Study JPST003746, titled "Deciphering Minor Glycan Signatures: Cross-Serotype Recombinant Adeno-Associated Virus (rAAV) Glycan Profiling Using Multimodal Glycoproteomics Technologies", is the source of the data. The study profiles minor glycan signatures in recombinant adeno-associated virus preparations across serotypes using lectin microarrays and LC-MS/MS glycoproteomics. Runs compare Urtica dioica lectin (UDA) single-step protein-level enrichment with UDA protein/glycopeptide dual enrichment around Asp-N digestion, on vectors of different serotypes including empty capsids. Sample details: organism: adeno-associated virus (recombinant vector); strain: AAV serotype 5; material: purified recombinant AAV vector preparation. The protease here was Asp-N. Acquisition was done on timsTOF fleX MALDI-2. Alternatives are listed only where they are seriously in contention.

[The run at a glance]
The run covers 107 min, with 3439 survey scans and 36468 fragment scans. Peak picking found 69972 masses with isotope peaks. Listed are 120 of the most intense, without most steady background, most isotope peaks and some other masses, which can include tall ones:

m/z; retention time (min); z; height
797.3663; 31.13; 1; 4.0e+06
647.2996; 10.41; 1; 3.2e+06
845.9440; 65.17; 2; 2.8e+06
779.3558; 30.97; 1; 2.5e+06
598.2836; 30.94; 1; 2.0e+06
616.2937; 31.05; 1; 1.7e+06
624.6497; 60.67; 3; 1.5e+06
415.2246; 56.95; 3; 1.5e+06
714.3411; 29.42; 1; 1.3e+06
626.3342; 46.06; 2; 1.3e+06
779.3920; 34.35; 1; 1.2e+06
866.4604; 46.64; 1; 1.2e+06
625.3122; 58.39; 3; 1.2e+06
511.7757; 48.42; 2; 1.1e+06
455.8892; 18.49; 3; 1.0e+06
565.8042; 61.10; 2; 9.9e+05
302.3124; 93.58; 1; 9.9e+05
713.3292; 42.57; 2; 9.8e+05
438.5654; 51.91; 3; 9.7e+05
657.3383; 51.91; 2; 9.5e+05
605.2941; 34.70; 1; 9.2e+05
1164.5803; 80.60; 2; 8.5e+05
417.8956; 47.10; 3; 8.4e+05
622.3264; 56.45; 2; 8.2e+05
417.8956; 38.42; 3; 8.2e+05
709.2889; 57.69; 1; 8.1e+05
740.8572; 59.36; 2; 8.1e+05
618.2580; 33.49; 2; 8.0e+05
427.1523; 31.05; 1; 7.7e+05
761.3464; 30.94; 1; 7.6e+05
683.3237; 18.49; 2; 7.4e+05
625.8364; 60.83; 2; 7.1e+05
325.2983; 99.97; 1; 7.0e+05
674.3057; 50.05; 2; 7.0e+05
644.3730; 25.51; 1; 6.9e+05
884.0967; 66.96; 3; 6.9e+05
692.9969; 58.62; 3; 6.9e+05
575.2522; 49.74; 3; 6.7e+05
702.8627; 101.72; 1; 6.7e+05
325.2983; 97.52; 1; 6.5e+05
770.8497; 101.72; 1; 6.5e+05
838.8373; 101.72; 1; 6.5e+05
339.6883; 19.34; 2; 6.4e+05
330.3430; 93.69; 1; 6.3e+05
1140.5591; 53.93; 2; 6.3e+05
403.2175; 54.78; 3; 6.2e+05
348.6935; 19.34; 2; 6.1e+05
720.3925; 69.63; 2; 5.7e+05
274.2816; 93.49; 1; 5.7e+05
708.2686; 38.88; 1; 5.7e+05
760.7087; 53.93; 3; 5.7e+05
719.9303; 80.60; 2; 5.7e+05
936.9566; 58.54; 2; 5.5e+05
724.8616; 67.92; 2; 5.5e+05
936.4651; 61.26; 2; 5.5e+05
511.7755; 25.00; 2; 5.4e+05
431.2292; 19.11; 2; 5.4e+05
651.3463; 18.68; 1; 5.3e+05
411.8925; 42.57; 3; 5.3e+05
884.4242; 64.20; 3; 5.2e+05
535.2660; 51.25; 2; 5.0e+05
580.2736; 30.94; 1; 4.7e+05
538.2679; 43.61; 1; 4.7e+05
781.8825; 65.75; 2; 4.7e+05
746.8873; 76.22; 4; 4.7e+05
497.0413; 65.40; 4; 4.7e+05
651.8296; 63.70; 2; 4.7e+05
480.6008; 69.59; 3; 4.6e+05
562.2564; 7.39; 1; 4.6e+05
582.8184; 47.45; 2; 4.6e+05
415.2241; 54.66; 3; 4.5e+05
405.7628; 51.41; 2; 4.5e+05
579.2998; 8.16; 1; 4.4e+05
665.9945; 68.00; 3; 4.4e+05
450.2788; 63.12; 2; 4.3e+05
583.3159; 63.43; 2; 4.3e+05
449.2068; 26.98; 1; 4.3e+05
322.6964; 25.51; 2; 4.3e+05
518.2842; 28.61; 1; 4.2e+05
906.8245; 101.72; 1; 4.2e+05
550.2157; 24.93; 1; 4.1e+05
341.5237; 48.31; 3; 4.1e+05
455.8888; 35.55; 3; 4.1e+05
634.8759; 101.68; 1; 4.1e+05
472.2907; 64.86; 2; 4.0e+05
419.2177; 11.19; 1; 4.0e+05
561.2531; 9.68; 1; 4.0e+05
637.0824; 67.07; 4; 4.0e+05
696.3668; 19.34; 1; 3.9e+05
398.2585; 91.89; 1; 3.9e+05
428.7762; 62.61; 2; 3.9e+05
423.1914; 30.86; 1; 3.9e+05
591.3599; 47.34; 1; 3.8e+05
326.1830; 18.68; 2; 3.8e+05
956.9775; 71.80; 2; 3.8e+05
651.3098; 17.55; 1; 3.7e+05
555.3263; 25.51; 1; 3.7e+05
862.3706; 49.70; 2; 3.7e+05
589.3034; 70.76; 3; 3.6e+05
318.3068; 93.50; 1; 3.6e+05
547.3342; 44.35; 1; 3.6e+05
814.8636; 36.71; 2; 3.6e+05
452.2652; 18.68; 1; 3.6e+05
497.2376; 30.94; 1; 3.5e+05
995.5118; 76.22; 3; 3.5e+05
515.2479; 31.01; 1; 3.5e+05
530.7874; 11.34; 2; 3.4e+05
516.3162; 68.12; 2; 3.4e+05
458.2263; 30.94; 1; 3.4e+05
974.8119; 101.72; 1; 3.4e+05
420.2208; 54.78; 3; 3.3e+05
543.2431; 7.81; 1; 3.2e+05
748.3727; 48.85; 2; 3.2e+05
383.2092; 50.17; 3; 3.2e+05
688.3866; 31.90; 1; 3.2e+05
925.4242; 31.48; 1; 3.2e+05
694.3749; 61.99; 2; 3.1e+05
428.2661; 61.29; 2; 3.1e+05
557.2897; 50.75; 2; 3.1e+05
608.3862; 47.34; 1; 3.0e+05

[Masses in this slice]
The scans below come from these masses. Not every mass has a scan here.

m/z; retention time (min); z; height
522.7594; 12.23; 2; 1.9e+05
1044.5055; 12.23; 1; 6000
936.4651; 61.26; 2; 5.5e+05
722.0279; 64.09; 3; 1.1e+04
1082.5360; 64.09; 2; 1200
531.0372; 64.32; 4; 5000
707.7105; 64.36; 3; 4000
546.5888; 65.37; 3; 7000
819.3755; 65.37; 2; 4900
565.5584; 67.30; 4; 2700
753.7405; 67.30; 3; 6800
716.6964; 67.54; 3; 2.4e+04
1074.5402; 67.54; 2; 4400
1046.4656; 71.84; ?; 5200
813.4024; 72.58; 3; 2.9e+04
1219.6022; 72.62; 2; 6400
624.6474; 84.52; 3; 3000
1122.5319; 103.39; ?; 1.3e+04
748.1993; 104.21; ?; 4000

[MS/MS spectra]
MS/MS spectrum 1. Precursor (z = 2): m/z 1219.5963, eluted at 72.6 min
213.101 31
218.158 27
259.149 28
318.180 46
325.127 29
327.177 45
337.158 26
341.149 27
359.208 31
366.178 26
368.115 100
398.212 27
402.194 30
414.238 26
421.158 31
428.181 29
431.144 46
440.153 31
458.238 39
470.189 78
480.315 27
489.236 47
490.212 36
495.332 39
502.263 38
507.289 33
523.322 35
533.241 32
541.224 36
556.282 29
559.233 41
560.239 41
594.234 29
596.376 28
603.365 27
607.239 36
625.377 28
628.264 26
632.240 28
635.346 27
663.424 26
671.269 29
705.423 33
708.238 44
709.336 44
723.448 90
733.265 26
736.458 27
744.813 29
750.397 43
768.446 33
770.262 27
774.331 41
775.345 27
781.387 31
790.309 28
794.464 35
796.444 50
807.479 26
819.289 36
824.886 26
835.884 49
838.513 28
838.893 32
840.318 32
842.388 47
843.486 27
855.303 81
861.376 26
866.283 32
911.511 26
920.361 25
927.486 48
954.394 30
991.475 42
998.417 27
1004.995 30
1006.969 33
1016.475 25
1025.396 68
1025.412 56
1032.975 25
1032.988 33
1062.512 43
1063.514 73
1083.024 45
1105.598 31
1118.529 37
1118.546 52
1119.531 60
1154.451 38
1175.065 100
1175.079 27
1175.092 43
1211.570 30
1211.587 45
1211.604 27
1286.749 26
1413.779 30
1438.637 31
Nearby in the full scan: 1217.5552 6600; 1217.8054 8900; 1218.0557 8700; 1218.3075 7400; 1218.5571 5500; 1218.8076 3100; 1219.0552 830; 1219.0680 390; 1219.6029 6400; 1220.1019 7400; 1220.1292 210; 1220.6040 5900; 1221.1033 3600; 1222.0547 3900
Labelled peaks:
  855.303 b(7)
  470.189 b(4)-H2O
  1025.412 b(9)
  1083.024 b(20)++
  708.238 b(6)
  559.233 b(5)
  1154.451 b(10)
  1118.529 b(21)++
  541.224 b(5)-H2O
  1413.779 y(14)
  341.149 b(3)-H2O
  775.345 b(14)++
  1175.079 b(22)++
  824.886 b(15)++
Rank 1: DDKEAC[+45.9877]FAVEGPKLVVSTQTALA - 90%

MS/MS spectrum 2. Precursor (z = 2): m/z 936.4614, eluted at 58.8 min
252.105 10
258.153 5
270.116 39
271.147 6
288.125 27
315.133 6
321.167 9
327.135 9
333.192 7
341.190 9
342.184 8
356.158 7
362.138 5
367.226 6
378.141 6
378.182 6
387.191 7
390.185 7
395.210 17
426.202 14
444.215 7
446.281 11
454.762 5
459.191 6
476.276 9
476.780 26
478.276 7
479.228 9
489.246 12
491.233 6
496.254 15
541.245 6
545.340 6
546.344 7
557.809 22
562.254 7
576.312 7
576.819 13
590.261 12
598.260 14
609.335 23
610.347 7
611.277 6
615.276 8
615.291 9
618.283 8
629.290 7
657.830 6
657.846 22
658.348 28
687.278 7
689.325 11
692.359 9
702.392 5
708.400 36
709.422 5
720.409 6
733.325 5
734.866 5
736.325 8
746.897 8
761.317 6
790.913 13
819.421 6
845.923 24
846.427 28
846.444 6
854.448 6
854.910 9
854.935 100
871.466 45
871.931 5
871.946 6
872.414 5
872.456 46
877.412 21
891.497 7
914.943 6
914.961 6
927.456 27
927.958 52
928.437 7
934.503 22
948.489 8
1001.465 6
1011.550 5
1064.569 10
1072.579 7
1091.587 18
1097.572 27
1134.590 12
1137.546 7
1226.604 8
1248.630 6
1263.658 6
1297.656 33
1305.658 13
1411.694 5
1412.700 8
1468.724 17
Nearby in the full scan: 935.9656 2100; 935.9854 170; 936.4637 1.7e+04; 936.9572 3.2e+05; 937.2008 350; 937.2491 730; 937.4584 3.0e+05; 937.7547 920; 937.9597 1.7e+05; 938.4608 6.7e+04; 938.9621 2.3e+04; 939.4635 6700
Labelled peaks:
  927.958 parent-NH3++
  871.466 y(7)
  708.400 y(6)
  1297.656 y(11)-NH3
  846.427 b(16)++ iso1
  658.348 y(11)++ iso1
  927.456 parent-H2O++
  1097.572 y(9)-NH3
  845.923 b(16)++
  609.335 y(5)
  557.809 y(9)++
  657.846 y(11)++
  395.210 y(3)
  1468.724 y(13)-NH3
  496.254 y(4)
  426.202 b(5)-H2O
  479.228 y(4)-NH3
  1226.604 y(10)-NH3
  1412.700 y(12)-NH3 iso1
  387.191 b(4)
  444.215 b(5)
  629.290 b(7)
  871.946 y(16)++
  819.421 y(15)-H2O++
  854.448 y(7)-NH3
  378.182 y(3)-NH3
  315.133 NAE internal
  1001.465 b(10)
  611.277 b(7)-H2O
  734.866 y(13)-NH3++
  1411.694 y(12)-NH3
Rank 1: ESAVGNAESRYVLTGRY - 99%

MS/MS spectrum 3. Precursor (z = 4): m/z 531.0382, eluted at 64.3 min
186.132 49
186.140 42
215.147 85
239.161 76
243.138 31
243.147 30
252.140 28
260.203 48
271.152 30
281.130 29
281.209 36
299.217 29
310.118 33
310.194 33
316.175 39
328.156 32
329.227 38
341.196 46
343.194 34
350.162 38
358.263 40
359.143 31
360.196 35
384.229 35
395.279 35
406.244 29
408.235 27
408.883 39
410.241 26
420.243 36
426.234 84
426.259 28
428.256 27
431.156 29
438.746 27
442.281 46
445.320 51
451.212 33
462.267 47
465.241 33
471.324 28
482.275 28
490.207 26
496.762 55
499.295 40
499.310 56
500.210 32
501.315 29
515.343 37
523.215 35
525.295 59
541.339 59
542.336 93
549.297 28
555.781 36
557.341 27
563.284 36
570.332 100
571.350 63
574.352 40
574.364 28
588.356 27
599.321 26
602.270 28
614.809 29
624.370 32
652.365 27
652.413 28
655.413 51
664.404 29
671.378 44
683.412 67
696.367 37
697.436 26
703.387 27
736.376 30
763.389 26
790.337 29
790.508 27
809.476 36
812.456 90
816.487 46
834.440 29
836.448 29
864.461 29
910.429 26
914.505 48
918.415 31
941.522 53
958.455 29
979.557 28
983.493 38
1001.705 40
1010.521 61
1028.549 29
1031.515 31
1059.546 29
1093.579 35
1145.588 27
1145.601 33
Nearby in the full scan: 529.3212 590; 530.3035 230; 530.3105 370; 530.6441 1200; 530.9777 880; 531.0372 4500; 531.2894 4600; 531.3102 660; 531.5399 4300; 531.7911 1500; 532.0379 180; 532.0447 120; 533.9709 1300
Labelled peaks:
  570.332 b(5)
  542.336 a(5)
  812.456 b(7)
  683.412 b(6)
  1010.521 b(9)-H2O
  941.522 b(8)
  445.320 y(4)
  186.132 y(3)-NH3++
  816.487 y(7)
  499.295 b(4)
  574.352 y(5)
  563.284 b(10)-NH3++
  1093.579 y(9)
  343.194 b(3)
  1028.549 b(9)
  482.275 b(4)-NH3
  979.557 y(8)
Rank 1: DKVRALEESNYELEGKIK - 99%

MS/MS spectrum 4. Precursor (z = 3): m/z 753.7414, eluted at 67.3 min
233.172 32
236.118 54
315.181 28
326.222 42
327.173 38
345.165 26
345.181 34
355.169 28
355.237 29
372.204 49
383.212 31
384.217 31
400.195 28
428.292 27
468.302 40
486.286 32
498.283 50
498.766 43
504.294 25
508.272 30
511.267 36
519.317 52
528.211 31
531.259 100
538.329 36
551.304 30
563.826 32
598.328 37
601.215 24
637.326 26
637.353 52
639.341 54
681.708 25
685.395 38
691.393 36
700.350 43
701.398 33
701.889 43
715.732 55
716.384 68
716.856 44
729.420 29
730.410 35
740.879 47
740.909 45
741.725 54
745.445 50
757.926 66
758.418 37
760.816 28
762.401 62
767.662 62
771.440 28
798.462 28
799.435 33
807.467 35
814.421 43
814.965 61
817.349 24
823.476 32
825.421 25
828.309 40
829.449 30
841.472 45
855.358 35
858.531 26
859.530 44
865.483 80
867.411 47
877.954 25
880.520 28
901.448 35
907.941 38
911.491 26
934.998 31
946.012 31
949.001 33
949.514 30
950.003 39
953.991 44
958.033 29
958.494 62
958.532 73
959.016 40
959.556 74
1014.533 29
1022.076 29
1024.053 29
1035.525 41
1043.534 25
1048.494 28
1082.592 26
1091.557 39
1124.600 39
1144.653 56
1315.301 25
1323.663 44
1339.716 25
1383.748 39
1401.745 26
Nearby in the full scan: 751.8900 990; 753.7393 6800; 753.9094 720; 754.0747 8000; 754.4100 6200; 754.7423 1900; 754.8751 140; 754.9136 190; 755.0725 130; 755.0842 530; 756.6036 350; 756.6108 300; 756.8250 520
Labelled peaks:
  531.259 b(4)
  865.483 b(15)++
  959.556 y(8)
  757.926 y(13)++
  1144.653 y(10)
  637.353 y(11)++
  1383.748 y(12)-H2O
  327.173 b(3)-H2O
  730.410 y(6)
  345.181 b(3)
  563.826 y(10)-H2O++
  934.998 b(16)-NH3++
  949.514 y(16)-NH3++
  958.033 y(16)++
  1022.076 y(17)++
  858.531 y(7)
  1401.745 y(12)
Rank 1: DTKWTLLQEQGTKTVRQNL - 99%

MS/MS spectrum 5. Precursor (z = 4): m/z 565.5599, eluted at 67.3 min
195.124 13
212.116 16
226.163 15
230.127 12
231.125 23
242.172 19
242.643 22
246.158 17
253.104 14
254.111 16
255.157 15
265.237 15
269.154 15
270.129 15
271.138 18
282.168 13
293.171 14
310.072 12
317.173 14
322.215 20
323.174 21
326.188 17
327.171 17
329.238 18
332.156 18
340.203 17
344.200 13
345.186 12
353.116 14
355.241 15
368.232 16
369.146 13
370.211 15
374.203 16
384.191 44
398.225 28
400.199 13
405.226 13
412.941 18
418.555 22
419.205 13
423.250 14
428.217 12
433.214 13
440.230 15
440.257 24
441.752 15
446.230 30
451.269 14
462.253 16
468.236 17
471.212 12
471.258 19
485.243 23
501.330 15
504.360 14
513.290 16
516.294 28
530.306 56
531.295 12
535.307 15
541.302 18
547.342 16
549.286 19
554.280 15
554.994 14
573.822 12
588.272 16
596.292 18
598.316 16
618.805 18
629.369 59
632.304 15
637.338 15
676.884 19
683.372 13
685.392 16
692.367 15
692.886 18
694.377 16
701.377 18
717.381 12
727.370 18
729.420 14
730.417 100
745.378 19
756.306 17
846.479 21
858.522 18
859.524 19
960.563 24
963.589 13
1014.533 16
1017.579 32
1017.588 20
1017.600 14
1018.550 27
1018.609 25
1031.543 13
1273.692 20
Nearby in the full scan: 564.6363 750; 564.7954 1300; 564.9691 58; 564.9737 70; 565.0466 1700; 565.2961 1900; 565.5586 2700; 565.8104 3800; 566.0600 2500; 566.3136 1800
Same neutral mass as scan 4, at another charge and at about the same time. The peaks in common include scan 4's y(6), y(7) and y(11)++.
Labelled peaks:
  730.417 y(6)
  629.369 y(5)
  530.306 y(4)
  1273.692 y(11)
  549.286 b(9)-H2O++
  745.378 b(6)
  859.524 y(7) iso1
  727.370 b(6)-H2O
  858.522 y(7)
  701.377 y(12)++
  327.171 b(3)-H2O
  374.203 y(3)
  637.338 y(11)++
  632.304 b(5)
  692.367 y(12)-H2O++
Rank 1: DTKWTLLQEQGTKTVRQNL - 99%

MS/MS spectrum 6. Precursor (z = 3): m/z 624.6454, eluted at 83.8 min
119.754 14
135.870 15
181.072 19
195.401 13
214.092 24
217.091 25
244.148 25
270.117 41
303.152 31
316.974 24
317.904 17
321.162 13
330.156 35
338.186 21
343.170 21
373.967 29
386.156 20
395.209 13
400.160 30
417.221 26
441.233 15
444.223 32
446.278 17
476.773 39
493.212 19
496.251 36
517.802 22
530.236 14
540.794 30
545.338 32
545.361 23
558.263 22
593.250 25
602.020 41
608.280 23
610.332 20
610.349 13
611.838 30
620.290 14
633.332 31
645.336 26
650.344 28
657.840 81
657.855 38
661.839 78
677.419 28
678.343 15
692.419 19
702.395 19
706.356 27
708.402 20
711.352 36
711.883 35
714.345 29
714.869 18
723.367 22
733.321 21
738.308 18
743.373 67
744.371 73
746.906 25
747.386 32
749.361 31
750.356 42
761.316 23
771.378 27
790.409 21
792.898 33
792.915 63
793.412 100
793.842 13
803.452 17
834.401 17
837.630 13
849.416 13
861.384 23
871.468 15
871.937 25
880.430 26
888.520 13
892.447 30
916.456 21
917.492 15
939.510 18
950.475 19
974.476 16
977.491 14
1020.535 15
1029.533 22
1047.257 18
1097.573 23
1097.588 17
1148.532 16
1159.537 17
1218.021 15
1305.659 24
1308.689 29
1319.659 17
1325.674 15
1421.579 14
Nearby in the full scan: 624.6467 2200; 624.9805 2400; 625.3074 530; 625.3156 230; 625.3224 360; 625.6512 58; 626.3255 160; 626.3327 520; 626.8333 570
The same neutral mass as scan 2, at another charge, but 25 min later. The peaks in common include scan 2's y(3), y(4), y(6), y(7), y(11)++ and y(16)++.
Labelled peaks:
  793.412 y(14)++ iso1
  657.840 y(11)++
  743.373 y(13)++
  792.915 y(14)++
  496.251 y(4)
  706.356 y(12)-NH3++
  871.937 y(16)++
  1097.573 y(9)-NH3
  558.263 b(6)
  338.186 y(2)
  708.402 y(6)
  714.869 y(12)++
  871.468 y(7)
  395.209 y(3)
Rank 1: ESAVGNAESRYVLTGRY - 99%

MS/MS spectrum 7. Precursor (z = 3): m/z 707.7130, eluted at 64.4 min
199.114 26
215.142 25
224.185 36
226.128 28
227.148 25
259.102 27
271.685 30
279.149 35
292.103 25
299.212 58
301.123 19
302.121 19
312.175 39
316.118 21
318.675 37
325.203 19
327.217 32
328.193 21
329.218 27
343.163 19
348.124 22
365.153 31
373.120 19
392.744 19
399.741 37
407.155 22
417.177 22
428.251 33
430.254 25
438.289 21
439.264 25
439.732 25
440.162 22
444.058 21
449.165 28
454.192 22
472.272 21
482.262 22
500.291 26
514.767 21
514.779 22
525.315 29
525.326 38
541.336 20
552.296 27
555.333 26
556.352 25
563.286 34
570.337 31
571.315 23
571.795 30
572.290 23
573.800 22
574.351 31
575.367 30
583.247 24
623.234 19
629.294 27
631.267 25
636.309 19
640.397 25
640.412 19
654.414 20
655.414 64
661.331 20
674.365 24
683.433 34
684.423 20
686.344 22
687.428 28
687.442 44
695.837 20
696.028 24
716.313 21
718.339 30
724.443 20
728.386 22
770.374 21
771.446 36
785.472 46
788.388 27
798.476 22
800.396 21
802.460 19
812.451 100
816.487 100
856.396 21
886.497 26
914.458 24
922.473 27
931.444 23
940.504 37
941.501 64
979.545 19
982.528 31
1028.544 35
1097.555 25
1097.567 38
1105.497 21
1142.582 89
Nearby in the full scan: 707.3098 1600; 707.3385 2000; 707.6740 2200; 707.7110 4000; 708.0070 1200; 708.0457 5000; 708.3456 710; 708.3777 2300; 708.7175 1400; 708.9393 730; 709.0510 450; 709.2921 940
The same neutral mass as scan 3, at another charge and at about the same time. Recurring here: that scan's b(5), b(7), b(8), b(9), y(5), y(7) and y(8).
Labelled peaks:
  816.487 y(7)
  812.451 b(7)
  1142.582 b(10)
  941.501 b(8)
  687.442 y(6)
  399.741 y(7)-H2O++
  1028.544 b(9)
  563.286 b(10)-NH3++
  683.433 b(6)
  428.251 LEGK internal
  327.217 VRA internal
  574.351 y(5)
  570.337 b(5)
  571.795 b(10)++
  922.473 b(16)-H2O++
  556.352 y(5)-H2O
  798.476 y(7)-H2O
  407.155 NYE internal
  514.767 b(9)++
  979.545 y(8)
Rank 1: DKVRALEESNYELEGKIK - 99%

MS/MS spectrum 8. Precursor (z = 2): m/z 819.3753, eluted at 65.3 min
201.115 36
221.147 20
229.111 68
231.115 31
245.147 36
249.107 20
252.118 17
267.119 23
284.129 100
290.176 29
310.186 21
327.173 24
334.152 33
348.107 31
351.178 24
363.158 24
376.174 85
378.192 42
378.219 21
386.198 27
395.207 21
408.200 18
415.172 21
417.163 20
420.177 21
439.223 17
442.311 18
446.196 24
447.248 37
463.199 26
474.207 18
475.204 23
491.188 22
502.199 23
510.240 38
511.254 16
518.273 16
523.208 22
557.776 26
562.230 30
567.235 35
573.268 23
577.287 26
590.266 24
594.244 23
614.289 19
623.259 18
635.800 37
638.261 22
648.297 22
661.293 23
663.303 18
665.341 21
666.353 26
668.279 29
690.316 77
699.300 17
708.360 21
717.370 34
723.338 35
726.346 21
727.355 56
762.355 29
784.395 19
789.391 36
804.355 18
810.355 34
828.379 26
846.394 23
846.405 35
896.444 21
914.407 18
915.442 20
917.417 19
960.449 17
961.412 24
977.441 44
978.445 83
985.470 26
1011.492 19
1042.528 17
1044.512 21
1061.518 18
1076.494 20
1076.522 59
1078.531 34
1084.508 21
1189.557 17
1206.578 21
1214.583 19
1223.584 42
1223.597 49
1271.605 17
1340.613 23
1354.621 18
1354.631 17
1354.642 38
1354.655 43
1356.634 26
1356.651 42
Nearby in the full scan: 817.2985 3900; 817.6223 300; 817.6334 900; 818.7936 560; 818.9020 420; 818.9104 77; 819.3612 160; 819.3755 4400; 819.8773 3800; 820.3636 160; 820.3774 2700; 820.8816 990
Labelled peaks:
  284.129 b(3)
  690.316 y(5)
  1076.522 y(9)
  977.441 y(8)
  1223.584 y(10)
  789.391 y(6)
  846.405 y(7)
  810.355 parent-H2O++
  562.230 b(5)
  351.178 VNH internal
  661.293 b(6)
  395.207 HEK internal
  415.172 b(4)
  726.346 y(12)++
  1206.578 y(10)-NH3
  408.200 GVNH internal
  663.303 PMFVMG internal
  439.223 y(3)
  1354.631 y(11)
Rank 1: DAPMFVMGVNHEKY - 99%

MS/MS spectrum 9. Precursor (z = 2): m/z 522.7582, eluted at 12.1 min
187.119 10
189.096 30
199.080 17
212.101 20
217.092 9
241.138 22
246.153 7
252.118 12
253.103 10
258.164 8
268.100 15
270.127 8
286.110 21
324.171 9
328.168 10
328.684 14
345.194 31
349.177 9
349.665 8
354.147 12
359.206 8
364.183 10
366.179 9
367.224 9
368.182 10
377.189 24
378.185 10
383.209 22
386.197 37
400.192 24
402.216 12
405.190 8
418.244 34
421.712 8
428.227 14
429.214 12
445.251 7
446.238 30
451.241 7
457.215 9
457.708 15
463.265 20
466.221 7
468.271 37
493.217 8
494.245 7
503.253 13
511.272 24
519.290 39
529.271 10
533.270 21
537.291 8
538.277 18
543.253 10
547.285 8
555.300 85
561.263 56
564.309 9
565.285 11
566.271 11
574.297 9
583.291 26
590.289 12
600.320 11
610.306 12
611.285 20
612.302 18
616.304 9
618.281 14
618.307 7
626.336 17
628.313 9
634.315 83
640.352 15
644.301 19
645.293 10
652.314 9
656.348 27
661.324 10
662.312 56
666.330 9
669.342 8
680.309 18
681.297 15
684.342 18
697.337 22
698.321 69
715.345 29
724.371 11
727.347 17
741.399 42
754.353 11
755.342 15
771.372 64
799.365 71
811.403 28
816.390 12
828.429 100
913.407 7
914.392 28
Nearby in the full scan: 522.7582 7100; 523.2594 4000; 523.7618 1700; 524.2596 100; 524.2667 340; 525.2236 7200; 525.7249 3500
Labelled peaks:
  828.429 y(7)
  634.315 a(6)
  799.365 b(7)
  771.372 a(7)
  561.263 b(5)
  662.312 b(6)
  741.399 y(6)
  446.238 TSTR internal
  811.403 y(7)-NH3
  400.192 b(7)++
  383.209 y(3)
  533.270 a(5)
  644.301 b(6)-H2O
  640.352 y(5)
  724.371 y(6)-NH3
  645.293 b(6)-NH3
  543.253 b(5)-H2O
  457.215 b(8)++
  366.179 y(3)-NH3
  359.206 TRT internal
  913.407 b(8)
Rank 1: DTSTRTHNL - 99%

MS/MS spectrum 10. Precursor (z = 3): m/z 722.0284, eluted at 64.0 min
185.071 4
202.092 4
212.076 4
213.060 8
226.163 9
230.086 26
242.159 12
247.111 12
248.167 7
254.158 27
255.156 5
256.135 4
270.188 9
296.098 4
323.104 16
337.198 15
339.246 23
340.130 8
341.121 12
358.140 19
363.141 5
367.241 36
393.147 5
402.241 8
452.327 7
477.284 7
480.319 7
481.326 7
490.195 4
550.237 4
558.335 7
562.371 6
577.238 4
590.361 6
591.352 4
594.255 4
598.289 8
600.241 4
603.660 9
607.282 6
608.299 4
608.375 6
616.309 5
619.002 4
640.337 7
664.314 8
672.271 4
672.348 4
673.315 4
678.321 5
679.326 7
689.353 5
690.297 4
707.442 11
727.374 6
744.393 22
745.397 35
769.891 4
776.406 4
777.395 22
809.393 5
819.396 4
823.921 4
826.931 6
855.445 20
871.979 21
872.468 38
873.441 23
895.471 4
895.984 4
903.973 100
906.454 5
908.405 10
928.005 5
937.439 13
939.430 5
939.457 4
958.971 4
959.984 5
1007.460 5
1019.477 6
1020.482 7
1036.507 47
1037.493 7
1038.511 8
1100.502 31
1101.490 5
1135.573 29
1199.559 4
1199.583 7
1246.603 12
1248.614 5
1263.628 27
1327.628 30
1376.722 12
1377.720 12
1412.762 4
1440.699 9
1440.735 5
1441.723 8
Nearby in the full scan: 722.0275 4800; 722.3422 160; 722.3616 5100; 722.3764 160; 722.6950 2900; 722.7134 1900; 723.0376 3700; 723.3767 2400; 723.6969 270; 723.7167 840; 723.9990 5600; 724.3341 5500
Labelled peaks:
  903.973 y(16)++
  1036.507 y(9)-CH4SO
  1100.502 y(9)
  1327.628 y(11)
  1135.573 y(10)-CH4SO
  1263.628 y(11)-CH4SO
  873.441 y(8)-CH4SO
  744.393 y(7)-CH4SO
  777.395 y(13)++
  871.979 y(16)-CH4SO++
  855.445 y(15)++
  358.140 b(3)
  937.439 y(8)
  1377.720 y(12)-CH4SO iso1
  1376.722 y(12)-CH4SO
  1440.699 y(12)
  340.130 b(3)-H2O
  664.314 y(11)++
  1199.583 y(10)
  480.319 PGVLI internal
  558.335 y(5)-CH4SO
  826.931 y(14)++
  608.375 PGVLIQ internal
  895.471 y(16)-NH3++
  958.971 b(17)++
  594.255 b(6)-NH3
Rank 1: DNQPGVLIQVYEGERAM(ox)TK - 99%

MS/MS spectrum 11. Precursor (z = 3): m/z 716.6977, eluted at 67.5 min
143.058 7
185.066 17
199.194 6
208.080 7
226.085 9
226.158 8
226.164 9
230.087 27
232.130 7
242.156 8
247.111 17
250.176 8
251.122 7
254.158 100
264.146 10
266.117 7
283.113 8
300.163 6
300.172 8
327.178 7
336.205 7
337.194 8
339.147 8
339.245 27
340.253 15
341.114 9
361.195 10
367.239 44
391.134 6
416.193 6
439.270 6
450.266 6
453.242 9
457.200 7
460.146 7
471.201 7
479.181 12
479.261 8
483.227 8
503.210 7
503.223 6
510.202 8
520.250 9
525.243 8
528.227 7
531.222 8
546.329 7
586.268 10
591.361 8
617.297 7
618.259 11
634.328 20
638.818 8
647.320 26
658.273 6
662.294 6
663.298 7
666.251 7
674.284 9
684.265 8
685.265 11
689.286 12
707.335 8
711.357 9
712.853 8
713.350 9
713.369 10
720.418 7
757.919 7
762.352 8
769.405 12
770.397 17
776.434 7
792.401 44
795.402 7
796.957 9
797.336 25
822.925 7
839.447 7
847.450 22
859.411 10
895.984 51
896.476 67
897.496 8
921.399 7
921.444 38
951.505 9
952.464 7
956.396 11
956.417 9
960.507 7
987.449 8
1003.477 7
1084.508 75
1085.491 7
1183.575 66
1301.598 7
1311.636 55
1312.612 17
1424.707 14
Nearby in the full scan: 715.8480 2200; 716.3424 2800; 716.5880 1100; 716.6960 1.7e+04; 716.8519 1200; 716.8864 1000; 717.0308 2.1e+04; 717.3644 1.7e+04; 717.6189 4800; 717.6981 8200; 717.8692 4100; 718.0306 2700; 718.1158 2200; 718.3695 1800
Compared with scan 10, the neutral mass is about 15.99 Da lighter. Shifted by that mass: that scan's y(8) to 921.444, y(9) to 1084.508, y(10) to 1183.575, y(11) to 1311.636, y(12) to 1424.707.
Labelled peaks:
  1084.508 y(9)
  1183.575 y(10)
  1311.636 y(11)
  895.984 y(16)++
  792.401 y(7)
  921.444 y(8)
  647.320 y(11)-H2O++
  847.450 y(15)++
  1424.707 y(12)
  769.405 y(13)++
  707.335 b(7)-NH3
Rank 1: DNQPGVLIQVYEGERAMTK - 99%

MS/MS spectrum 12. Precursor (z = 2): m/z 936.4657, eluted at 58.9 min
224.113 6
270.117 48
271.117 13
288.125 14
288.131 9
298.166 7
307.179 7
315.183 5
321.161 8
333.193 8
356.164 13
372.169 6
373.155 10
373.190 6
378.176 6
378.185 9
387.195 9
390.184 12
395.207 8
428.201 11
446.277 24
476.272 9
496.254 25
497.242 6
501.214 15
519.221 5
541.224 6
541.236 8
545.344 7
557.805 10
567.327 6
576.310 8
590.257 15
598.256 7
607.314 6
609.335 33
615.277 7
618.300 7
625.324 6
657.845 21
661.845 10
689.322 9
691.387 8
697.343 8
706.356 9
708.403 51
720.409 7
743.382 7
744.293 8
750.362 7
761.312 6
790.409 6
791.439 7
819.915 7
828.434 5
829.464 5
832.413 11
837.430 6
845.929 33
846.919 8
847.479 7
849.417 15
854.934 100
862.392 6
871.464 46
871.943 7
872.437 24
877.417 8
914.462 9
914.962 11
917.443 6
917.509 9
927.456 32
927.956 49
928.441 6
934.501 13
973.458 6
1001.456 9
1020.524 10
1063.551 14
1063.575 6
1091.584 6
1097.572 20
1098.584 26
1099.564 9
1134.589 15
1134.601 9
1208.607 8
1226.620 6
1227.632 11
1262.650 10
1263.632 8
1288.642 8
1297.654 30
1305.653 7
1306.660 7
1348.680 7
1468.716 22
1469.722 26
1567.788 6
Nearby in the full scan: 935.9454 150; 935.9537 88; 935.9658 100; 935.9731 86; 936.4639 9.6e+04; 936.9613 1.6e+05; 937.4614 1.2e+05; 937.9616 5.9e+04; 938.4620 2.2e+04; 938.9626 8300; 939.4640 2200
Same neutral mass as scan 6, at another charge, but 25 min earlier. The peaks in common include scan 6's y(3), y(4), y(6), y(7), y(11)++, y(13)++ and y(16)++.
Labelled peaks:
  708.403 y(6)
  927.956 parent-NH3++
  871.464 y(7)
  845.929 b(16)++
  609.335 y(5)
  927.456 parent-H2O++
  1297.654 y(11)-NH3
  1098.584 y(9)-NH3 iso1
  1469.722 y(13)-NH3 iso1
  496.254 y(4)
  1468.716 y(13)-NH3
  657.845 y(11)++
  1097.572 y(9)-NH3
  288.125 b(3)
  557.805 y(9)++
  706.356 y(12)-NH3++
  1001.456 b(10)
  387.195 b(4)
  395.207 y(3)
  321.161 y(2)-NH3
  691.387 y(6)-NH3
  743.382 y(13)++
  819.915 y(15)-NH3++
  871.943 y(16)++
  837.430 b(16)-NH3++
  541.224 b(6)-NH3
  378.176 y(3)-NH3
  1567.788 y(14)-NH3
  1226.620 y(10)-NH3
  828.434 y(15)++
Rank 1: ESAVGNAESRYVLTGRY - 99%

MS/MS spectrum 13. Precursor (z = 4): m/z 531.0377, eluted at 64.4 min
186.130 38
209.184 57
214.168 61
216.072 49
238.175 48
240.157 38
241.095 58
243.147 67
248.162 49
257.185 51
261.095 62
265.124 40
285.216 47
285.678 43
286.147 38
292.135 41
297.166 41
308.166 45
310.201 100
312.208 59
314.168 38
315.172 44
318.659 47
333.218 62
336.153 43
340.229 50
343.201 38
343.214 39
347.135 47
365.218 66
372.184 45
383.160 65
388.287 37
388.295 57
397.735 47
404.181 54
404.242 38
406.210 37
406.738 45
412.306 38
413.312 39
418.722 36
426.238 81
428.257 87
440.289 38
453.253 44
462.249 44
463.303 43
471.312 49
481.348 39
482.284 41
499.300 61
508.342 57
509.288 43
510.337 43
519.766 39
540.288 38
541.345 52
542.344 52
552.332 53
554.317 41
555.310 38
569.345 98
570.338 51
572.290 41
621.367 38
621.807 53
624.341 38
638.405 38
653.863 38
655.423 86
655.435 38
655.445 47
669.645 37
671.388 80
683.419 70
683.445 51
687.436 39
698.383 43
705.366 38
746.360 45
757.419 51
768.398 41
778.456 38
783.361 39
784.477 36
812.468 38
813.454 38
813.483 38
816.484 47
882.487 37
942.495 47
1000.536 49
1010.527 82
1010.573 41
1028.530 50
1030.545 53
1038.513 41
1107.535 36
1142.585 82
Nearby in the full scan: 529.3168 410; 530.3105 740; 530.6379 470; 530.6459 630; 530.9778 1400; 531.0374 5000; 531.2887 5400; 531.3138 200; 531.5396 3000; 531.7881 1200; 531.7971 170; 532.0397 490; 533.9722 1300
The same precursor as scan 3 and at about the same time. Recurring here: scan 3's b(3), b(4), b(5), b(6), b(7), b(9) and y(7).
Labelled peaks:
  655.423 a(6)
  1142.585 b(10)
  1010.527 b(9)-H2O
  683.419 b(6)
  499.300 b(4)
  388.295 y(3)
  552.332 b(5)-H2O
  542.344 a(5)
  570.338 b(5)
  1028.530 b(9)
  397.735 b(7)-H2O++
  816.484 y(7)
  406.738 b(7)++
  462.249 b(8)-H2O++
  687.436 y(6)
  343.201 b(3)
  812.468 b(7)
Rank 1: DKVRALEESNYELEGKIK - 99%

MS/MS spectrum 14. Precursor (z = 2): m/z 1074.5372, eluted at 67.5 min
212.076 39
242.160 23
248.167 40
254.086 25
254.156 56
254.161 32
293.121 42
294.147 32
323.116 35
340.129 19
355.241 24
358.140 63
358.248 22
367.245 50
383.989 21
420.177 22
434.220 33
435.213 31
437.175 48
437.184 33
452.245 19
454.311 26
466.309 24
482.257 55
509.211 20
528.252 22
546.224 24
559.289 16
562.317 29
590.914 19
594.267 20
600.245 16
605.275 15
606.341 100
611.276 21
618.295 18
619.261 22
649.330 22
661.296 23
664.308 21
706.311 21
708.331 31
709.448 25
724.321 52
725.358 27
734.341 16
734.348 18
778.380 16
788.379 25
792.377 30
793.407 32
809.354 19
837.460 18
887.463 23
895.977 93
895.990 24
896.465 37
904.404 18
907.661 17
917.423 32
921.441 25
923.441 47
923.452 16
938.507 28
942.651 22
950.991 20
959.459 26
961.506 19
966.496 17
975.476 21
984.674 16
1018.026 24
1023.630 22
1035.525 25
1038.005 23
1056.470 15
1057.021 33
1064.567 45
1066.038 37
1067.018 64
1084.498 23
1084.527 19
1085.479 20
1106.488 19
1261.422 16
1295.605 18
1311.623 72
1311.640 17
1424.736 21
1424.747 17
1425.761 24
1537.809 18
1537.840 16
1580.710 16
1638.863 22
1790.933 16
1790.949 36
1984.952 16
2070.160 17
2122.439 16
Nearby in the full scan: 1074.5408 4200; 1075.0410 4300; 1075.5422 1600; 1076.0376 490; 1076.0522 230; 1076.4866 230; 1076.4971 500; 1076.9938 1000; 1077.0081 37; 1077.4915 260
Same neutral mass as scan 11, in a different charge state and at about the same time. Shared peaks include scan 11's y(8), y(9), y(11), y(12) and y(16)++.
Labelled peaks:
  606.341 y(5)
  895.977 y(16)++
  358.140 b(3)
  437.175 b(4)-H2O
  1064.567 b(10)
  1066.038 parent-NH3++
  1790.949 y(16)
  921.441 y(8)
  1084.498 y(9)
  887.463 y(16)-NH3++
  1424.736 y(12)
  611.276 b(6)
  950.991 y(17)-H2O++
  340.129 b(3)-H2O
  837.460 b(8)
  904.404 y(8)-NH3
  1537.809 y(13)
  1311.640 y(11)
  1984.952 b(18)-NH3
Rank 1: DNQPGVLIQVYEGERAMTK - 90%

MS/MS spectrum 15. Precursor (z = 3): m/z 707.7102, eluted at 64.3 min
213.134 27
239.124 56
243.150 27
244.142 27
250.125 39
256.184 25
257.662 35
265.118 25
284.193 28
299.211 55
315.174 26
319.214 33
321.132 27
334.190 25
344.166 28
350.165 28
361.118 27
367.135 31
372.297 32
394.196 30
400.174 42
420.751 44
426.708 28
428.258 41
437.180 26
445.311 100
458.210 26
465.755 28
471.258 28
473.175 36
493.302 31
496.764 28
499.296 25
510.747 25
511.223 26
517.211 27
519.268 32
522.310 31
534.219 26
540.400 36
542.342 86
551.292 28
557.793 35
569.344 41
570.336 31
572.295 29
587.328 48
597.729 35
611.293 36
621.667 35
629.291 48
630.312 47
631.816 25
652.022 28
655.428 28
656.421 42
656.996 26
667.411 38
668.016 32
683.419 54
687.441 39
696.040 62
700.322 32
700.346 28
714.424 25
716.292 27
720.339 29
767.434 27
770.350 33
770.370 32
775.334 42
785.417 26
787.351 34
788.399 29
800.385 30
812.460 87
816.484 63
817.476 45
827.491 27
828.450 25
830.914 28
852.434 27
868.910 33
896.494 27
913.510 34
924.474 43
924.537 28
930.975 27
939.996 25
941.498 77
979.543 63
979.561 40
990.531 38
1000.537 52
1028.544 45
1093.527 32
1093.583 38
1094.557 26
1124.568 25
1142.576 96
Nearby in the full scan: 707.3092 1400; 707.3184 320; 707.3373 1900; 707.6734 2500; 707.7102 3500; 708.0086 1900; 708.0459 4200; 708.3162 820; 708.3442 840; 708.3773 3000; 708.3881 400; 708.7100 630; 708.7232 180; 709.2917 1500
Same precursor as scan 7 and at about the same time. Recurring here: scan 7's b(6), b(7), b(8), b(9), b(10), y(6), y(7) and y(8).
Labelled peaks:
  445.311 y(4)
  1142.576 b(10)
  812.460 b(7)
  542.342 a(5)
  941.498 b(8)
  816.484 y(7)
  979.543 y(8)
  683.419 b(6)
  1000.537 a(9)
  1028.544 b(9)
  924.474 b(8)-NH3
  687.441 y(6)
  1093.583 y(9)
  913.510 a(8)
  570.336 b(5)
  471.258 b(8)++
  930.975 y(16)-NH3++
  499.296 b(4)
  1124.568 b(10)-H2O
Rank 1: DKVRALEESNYELEGKIK - 99%

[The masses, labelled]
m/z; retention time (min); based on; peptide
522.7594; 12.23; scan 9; DTSTRTHNL
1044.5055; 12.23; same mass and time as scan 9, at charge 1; DTSTRTHNL
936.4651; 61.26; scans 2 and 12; ESAVGNAESRYVLTGRY
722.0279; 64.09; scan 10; DNQPGVLIQVYEGERAM(ox)TK
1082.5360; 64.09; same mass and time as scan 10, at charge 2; DNQPGVLIQVYEGERAM(ox)TK
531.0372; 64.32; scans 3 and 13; DKVRALEESNYELEGKIK
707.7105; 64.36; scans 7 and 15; DKVRALEESNYELEGKIK
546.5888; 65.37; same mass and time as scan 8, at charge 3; DAPMFVMGVNHEKY
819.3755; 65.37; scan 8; DAPMFVMGVNHEKY
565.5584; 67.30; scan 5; DTKWTLLQEQGTKTVRQNL
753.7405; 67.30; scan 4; DTKWTLLQEQGTKTVRQNL
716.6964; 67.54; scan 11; DNQPGVLIQVYEGERAMTK
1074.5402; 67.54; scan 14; DNQPGVLIQVYEGERAMTK
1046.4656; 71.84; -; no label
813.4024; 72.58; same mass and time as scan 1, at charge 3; DDKEAC[+45.9877]FAVEGPKLVVSTQTALA
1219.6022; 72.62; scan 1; DDKEAC[+45.9877]FAVEGPKLVVSTQTALA
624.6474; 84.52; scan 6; ESAVGNAESRYVLTGRY
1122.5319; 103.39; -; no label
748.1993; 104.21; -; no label